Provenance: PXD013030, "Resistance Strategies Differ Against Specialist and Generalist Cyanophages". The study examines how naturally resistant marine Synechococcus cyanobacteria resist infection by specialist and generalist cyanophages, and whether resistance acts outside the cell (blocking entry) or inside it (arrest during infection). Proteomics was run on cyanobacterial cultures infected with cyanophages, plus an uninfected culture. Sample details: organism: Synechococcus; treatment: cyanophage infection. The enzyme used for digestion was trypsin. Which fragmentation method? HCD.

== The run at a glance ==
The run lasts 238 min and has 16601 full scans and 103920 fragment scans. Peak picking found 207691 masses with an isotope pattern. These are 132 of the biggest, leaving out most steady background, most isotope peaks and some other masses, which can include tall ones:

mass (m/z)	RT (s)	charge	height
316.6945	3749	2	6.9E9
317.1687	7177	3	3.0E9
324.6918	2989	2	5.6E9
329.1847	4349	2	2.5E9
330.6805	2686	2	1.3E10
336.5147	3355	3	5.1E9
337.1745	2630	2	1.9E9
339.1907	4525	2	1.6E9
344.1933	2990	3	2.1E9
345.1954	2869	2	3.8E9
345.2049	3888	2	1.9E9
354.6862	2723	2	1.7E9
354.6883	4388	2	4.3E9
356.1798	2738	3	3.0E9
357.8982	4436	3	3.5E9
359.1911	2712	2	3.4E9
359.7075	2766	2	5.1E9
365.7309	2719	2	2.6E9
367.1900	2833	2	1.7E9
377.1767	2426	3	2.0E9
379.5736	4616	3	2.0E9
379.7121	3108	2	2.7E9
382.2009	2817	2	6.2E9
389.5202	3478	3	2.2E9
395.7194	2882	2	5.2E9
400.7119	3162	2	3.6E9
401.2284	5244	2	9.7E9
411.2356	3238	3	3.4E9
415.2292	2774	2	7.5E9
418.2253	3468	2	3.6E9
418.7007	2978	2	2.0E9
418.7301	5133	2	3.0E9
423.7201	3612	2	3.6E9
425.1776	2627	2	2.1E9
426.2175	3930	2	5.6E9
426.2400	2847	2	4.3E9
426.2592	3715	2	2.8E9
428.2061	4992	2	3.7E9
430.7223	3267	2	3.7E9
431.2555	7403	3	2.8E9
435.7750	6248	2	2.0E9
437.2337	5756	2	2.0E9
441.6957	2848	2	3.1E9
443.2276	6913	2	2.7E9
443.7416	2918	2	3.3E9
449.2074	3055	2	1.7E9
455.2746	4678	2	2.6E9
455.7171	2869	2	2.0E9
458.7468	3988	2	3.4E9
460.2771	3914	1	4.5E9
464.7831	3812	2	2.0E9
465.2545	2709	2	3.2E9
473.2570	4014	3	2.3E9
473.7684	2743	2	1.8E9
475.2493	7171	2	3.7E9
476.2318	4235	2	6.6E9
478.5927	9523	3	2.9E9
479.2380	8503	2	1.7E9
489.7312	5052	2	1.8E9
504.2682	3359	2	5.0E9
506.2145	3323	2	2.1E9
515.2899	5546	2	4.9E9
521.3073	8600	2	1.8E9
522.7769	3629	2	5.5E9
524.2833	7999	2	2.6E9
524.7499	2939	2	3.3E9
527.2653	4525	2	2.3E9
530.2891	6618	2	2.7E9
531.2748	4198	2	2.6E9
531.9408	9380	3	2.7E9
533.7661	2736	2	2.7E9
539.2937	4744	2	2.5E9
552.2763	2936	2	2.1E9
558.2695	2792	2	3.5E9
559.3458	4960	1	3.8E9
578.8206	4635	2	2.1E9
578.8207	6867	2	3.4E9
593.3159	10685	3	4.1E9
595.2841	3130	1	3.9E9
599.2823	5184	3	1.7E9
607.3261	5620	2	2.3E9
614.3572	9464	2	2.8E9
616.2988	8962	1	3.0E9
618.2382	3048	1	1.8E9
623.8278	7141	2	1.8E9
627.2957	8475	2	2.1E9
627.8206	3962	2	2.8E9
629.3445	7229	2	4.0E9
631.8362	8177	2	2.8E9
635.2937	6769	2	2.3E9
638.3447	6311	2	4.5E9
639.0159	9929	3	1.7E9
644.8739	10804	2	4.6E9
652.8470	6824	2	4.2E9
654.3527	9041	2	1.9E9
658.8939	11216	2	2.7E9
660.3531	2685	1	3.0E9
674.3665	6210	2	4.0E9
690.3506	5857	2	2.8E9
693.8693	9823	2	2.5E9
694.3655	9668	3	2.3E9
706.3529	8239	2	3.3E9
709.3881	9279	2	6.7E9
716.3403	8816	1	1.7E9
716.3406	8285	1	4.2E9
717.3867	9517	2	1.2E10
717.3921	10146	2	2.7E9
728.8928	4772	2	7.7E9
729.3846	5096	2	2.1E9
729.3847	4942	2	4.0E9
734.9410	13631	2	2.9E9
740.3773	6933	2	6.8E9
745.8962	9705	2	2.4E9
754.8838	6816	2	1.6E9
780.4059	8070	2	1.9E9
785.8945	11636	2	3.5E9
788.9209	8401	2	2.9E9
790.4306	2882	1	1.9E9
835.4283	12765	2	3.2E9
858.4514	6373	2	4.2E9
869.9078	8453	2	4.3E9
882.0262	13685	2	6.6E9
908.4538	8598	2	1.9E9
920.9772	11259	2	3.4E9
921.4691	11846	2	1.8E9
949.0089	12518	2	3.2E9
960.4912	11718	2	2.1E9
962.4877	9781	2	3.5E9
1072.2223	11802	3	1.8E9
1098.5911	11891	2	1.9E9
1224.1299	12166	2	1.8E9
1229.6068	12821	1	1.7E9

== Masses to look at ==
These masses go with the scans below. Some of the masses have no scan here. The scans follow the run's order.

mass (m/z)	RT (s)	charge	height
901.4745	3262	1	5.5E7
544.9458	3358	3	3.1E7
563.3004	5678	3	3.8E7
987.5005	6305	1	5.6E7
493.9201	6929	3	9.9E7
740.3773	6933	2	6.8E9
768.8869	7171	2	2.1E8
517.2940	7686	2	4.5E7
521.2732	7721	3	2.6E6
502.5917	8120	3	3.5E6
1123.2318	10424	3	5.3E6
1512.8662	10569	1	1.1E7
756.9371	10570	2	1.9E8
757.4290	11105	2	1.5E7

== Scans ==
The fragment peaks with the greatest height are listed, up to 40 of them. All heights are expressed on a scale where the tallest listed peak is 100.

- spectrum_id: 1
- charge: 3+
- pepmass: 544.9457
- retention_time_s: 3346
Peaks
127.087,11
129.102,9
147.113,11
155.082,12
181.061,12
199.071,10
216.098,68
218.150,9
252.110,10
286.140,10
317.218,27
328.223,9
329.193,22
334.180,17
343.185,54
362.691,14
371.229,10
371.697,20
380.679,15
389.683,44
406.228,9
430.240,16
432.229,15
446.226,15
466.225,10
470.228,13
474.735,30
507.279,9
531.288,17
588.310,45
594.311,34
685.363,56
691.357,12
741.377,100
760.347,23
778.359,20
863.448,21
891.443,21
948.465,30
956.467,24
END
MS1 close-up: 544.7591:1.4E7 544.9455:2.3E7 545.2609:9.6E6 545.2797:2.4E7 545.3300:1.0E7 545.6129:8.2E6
Ions assigned:
- 329.193: y3 +PGR
- 430.240: y4 +T
- 531.288: y5 +T
- 588.310: y6 +G
- 685.363: y7 +P
- 343.185: y7 2+
- 371.697: y8 2+ +G
- 691.357: y14 2+
- 252.110: b2 +NH
- 778.359: b7
- 389.683: b7 2+
- 891.443: b8 +I
- 446.226: b8 2+
- 948.465: b9 +G
- 474.735: b9 2+
- 334.180: y7-H2O 2+
- 362.691: y8-H2O 2+
- 760.347: b7-H2O
- 380.679: b7-H2O 2+
- 466.225: b9-NH3 2+
- 863.448: a8
- 127.087: internal-PG-CO
- 155.082: internal-PG
ID: NHREPGSIGPGTTPGR (99%)

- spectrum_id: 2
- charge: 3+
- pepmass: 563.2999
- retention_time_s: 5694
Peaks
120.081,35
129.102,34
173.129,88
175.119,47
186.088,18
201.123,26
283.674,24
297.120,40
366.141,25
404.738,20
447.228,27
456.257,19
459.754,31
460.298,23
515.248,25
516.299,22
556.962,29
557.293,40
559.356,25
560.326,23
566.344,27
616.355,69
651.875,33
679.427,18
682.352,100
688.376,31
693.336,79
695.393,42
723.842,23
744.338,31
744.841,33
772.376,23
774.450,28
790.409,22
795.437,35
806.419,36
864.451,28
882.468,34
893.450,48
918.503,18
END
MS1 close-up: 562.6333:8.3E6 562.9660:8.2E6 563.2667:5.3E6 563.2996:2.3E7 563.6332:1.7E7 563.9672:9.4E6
Ions assigned:
- 175.119: y1 +R
- 693.336: y5
- 806.419: y6 +L
- 893.450: y7 +S
- 447.228: y7 2+
- 456.257: b4
- 682.352: b6 +PE
- 795.437: b7 +L
- 882.468: b8 +S
- 864.451: b8-H2O
- 557.293: p-H2O 3+
ID: LRDAPELSLETC[+57.0215]KR (90%)

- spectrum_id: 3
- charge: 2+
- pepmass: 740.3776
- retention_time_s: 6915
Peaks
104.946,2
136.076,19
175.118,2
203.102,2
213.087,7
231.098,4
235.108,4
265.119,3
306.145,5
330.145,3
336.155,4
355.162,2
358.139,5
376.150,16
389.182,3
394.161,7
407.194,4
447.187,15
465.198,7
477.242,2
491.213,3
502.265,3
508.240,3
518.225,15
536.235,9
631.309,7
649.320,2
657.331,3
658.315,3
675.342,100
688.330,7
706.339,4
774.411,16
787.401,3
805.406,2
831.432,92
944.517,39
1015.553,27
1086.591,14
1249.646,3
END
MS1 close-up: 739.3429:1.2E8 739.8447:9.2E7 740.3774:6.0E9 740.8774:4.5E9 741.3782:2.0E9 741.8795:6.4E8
Ions assigned:
- 175.118: y1 +R
- 477.242: y5
- 675.342: y7 +PT
- 774.411: y8 +V
- 831.432: y9 +G
- 944.517: y10 +L
- 1015.553: y11 +A
- 1086.591: y12 +A
- 1249.646: y13 +Y
- 231.098: b2 +ET
- 394.161: b3 +Y
- 465.198: b4 +A
- 536.235: b5 +A
- 649.320: b6 +L
- 706.339: b7 +G
- 805.406: b8 +V
- 657.331: y7-H2O
- 658.315: y7-NH3
- 213.087: b2-H2O
- 376.150: b3-H2O
- 447.187: b4-H2O
- 518.225: b5-H2O
- 631.309: b6-H2O
- 688.330: b7-H2O
- 787.401: b8-H2O
- 203.102: a2
- 508.240: a5
- 235.108: internal-YA
- 265.119: internal-TY
- 306.145: internal-YAA
- 336.155: internal-TYA
- 407.194: internal-TYAA
- 136.076: imm. Y
ID: ETYAALGVPTGSASR (99%)

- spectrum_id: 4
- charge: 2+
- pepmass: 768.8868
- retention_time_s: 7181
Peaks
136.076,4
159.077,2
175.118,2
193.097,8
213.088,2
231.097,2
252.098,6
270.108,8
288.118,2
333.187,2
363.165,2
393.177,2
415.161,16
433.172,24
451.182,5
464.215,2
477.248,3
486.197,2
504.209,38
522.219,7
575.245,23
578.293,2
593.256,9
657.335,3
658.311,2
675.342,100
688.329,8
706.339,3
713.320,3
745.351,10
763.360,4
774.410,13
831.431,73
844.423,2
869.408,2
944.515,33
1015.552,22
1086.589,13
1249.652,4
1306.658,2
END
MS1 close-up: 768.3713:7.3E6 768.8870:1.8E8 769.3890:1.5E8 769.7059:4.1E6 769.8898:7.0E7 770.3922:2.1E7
Ions assigned:
- 175.118: y1 +R
- 333.187: y3 +AS
- 578.293: y6 +TGS
- 675.342: y7 +P
- 774.410: y8 +V
- 831.431: y9 +G
- 944.515: y10 +L
- 1015.552: y11 +A
- 1086.589: y12 +A
- 1249.652: y13 +Y
- 288.118: b2 +E[+57.0215]T
- 451.182: b3 +Y
- 522.219: b4 +A
- 593.256: b5 +A
- 706.339: b6 +L
- 763.360: b7 +G
- 657.335: y7-H2O
- 658.311: y7-NH3
- 270.108: b2-H2O
- 433.172: b3-H2O
- 504.209: b4-H2O
- 575.245: b5-H2O
- 688.329: b6-H2O
- 745.351: b7-H2O
- 844.423: b8-H2O
- 159.077: a1
- 136.076: imm. Y
ID: E[+57.0215]TYAALGVPTGSASR (35%) or [+57.0215]-ETYAALGVPTGSASR (25%)
The fragments leave the site open.

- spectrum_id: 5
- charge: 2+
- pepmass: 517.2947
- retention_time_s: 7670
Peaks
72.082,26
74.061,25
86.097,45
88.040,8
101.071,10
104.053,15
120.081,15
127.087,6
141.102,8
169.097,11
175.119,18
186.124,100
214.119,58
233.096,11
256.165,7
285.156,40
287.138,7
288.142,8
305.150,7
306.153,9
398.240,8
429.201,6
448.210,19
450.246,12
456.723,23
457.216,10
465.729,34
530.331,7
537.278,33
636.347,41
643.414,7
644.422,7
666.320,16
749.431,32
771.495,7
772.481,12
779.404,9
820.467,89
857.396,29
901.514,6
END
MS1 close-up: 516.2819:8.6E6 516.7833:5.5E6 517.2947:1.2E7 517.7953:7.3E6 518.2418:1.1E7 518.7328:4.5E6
Ions assigned:
- 175.119: y1 +R
- 450.246: y4 +GAF
- 537.278: y5 +S
- 636.347: y6 +V
- 749.431: y7 +L
- 820.467: y8 +A
- 214.119: b2 +NV
- 285.156: b3 +A
- 398.240: b4 +L
- 186.124: a2
- 72.082: imm. V
- 86.097: imm. L/I
- 120.081: imm. F
ID: NVALVSGAFR (99%)

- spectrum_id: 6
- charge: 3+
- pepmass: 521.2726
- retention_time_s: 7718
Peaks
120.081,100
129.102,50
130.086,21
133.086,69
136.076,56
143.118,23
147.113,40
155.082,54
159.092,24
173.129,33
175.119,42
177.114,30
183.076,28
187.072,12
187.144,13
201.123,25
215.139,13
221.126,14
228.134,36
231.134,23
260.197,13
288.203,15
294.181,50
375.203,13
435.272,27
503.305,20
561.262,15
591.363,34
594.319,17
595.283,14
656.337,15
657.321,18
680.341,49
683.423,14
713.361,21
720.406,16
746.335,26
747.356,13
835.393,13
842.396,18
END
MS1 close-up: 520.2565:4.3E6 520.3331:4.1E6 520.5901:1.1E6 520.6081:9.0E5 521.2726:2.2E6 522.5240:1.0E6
Ions assigned:
- 175.119: y1 +R
- 288.203: y2 +L
- 435.272: y3 +F
- 591.363: y5 +GV
- 720.406: y6 +E
- 656.337: b5
- 713.361: b6 +G
- 842.396: b7 +E
- 143.118: a1
- 120.081: imm. F
ID: [+57.0215]-LRDVDGEEGVFLR (35%) or LRDVD[+57.0215]GEEGVFLR (15%) or LRD[+57.0215]VDGEEGVFLR (15%)
The fragments leave the site open.

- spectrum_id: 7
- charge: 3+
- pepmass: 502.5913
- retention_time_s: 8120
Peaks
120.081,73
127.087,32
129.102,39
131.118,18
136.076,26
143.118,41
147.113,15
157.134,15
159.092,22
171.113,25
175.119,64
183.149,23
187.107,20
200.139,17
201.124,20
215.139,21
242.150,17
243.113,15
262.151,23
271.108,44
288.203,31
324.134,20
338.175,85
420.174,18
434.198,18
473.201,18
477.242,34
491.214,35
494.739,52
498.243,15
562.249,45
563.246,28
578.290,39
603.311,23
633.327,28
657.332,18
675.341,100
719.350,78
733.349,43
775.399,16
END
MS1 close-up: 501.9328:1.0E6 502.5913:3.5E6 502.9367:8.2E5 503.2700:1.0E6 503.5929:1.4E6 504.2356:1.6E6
Compared with scan 3, this peptide measures about 26.01 Da heavier. Recurring here: scan 3's y1 and y5. Shifted by that mass: that scan's b3 to 420.174, b4 to 491.214, b5 to 562.249, b6 to 675.341.
Ions assigned:
- 175.119: y1 +R
- 262.151: y2 +S
- 477.242: y5 +GSA
- 578.290: y6 +T
- 338.175: y7 2+ +P
- 420.174: b3 +[+26.0157]-ETY
- 491.214: b4 +A
- 562.249: b5 +A
- 675.341: b6 +L
- 473.201: b4-H2O
- 242.150: internal-ALG
- 136.076: imm. Y
ID: [+26.0157]-ETYAALGVPTGSASR (85%)

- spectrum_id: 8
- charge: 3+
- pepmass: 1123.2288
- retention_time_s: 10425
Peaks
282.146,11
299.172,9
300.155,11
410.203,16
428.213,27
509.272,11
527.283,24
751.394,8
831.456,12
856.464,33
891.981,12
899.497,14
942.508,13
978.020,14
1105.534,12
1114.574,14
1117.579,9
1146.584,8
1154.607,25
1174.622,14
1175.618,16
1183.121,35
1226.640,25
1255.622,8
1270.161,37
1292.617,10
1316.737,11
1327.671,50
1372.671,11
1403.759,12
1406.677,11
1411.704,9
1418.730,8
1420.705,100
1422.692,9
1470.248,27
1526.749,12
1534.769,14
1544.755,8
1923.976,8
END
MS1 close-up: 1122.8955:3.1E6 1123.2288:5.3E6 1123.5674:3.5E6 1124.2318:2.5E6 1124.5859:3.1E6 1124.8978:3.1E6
Ions assigned:
- 751.394: y12 2+
- 856.464: y14 2+ +PL
- 891.981: y15 2+ +A
- 942.508: y16 2+ +T
- 978.020: y17 2+ +A
- 1154.607: y20 2+ +PQQ
- 1183.121: y21 2+ +G
- 1226.640: y22 2+ +S
- 1270.161: y23 2+ +S
- 1327.671: y24 2+ +D
- 1420.705: y25 2+ +W
- 1470.248: y26 2+ +V
- 300.155: b3 +EAV
- 428.213: b4 +Q
- 527.283: b5 +V
- 1174.622: y21-NH3 2+
- 1411.704: y25-H2O 2+
- 282.146: b3-H2O
- 410.203: b4-H2O
- 509.272: b5-H2O
- 299.172: internal-AVQ
ID: EAVQVWDSSGPQQATAPLSQTPC[+57.0215]REELLLR at M+1 (90%)

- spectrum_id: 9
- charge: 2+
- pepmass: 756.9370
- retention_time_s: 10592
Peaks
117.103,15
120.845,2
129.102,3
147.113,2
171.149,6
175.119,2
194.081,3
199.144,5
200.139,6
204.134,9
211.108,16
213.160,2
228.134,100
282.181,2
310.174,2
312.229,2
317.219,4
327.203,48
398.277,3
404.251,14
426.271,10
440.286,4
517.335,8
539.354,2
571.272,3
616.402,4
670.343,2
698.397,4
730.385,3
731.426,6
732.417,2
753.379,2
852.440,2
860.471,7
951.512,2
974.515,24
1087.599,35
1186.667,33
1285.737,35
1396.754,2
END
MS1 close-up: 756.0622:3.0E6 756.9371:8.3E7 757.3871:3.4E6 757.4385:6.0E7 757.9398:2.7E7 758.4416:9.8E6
Ions assigned:
- 147.113: y1 +K
- 204.134: y2 +G
- 317.219: y3 +L
- 404.251: y4 +S
- 517.335: y5 +L
- 616.402: y6 +V
- 731.426: y7 +D
- 860.471: y8 +E
- 974.515: y9 +N
- 1087.599: y10 +L
- 1186.667: y11 +V
- 1285.737: y12 +V
- 228.134: b2 +VQ
- 327.203: b3 +V
- 426.271: b4 +V
- 539.354: b5 +L
- 129.102: y1-H2O
- 698.397: y13-H2O 2+
- 211.108: b2-NH3
- 310.174: b3-NH3
- 200.139: a2
- 398.277: a4
- 171.149: internal-VV-CO
- 199.144: internal-VV
- 213.160: internal-VL
- 312.229: internal-VVL
- 440.286: internal-QVVL
ID: VQVVLNEDVLSLGK (99%)

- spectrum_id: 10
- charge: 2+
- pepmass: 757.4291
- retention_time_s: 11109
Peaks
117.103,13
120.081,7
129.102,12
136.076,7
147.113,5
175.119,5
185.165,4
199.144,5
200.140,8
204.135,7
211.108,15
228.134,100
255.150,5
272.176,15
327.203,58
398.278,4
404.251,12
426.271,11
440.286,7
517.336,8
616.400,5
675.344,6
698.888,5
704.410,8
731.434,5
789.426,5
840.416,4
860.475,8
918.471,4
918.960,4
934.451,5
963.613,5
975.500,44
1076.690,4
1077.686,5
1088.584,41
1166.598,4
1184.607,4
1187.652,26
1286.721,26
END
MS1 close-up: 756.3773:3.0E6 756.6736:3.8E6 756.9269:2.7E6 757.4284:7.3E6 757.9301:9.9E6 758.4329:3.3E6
Against scan 9, this peptide measures about 0.98 Da heavier. Recurring here: that scan's b4, y1, y2, y4, y5, y6, y7 and y8. Moved by the same mass: scan 9's y9 to 975.500, y10 to 1088.584, y11 to 1187.652, y12 to 1286.721.
Ions assigned:
- 147.113: y1 +K
- 204.135: y2 +G
- 404.251: y4 +SL
- 517.336: y5 +L
- 616.400: y6 +V
- 731.434: y7 +D
- 860.475: y8 +E
- 975.500: y9 +N[+0.9840]
- 1088.584: y10 +L
- 1187.652: y11 +V
- 1286.721: y12 +V
- 228.134: b2 +VQ
- 327.203: b3 +V
- 426.271: b4 +V
- 129.102: y1-H2O
- 698.888: y13-H2O 2+
- 211.108: b2-NH3
- 200.140: a2
- 398.278: a4
- 199.144: internal-VV
- 440.286: internal-QVVL
ID: VQVVLN[+0.9840]EDVLSLGK (99%)

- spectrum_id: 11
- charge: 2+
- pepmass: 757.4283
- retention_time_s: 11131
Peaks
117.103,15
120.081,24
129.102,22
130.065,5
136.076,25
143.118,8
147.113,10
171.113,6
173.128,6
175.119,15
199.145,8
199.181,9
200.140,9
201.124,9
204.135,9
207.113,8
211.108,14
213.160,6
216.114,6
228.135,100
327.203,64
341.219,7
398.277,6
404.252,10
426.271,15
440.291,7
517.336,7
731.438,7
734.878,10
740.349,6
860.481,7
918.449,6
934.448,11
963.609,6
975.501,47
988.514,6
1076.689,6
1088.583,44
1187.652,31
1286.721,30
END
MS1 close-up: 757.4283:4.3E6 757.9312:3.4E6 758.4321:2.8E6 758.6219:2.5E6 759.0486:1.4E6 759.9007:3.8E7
The same precursor as scan 10 and at about the same time. The peaks in common include that scan's y2, y4, y5, y8, y9, y10, y11 and y12.
Ions assigned:
- 147.113: y1 +K
- 204.135: y2 +G
- 404.252: y4 +SL
- 517.336: y5 +L
- 860.481: y8 +EDV
- 975.501: y9 +N[+0.9840]
- 1088.583: y10 +L
- 1187.652: y11 +V
- 1286.721: y12 +V
- 228.135: b2 +VQ
- 327.203: b3 +V
- 426.271: b4 +V
- 129.102: y1-H2O
- 211.108: b2-NH3
- 200.140: a2
- 398.277: a4
- 143.118: internal-LG-CO
- 171.113: internal-LG
- 173.128: internal-LS-CO
- 199.145: internal-VV
- 201.124: internal-LS
- 213.160: internal-VL
ID: VQVVLN[+0.9840]EDVLSLGK (99%)

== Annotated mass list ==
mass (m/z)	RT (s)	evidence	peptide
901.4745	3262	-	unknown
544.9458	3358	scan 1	NHREPGSIGPGTTPGR
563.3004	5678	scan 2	LRDAPELSLETC[+57.0215]KR
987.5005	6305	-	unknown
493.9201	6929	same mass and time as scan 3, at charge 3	ETYAALGVPTGSASR
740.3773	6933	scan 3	ETYAALGVPTGSASR
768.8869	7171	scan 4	E[+57.0215]TYAALGVPTGSASR (only a guess)
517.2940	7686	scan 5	NVALVSGAFR
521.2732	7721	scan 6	[+57.0215]-LRDVDGEEGVFLR (only a guess)
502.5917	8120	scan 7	[+26.0157]-ETYAALGVPTGSASR
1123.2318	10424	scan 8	EAVQVWDSSGPQQATAPLSQTPC[+57.0215]REELLLR at M+1
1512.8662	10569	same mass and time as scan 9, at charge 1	VQVVLNEDVLSLGK
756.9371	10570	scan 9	VQVVLNEDVLSLGK
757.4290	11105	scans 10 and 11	VQVVLN[+0.9840]EDVLSLGK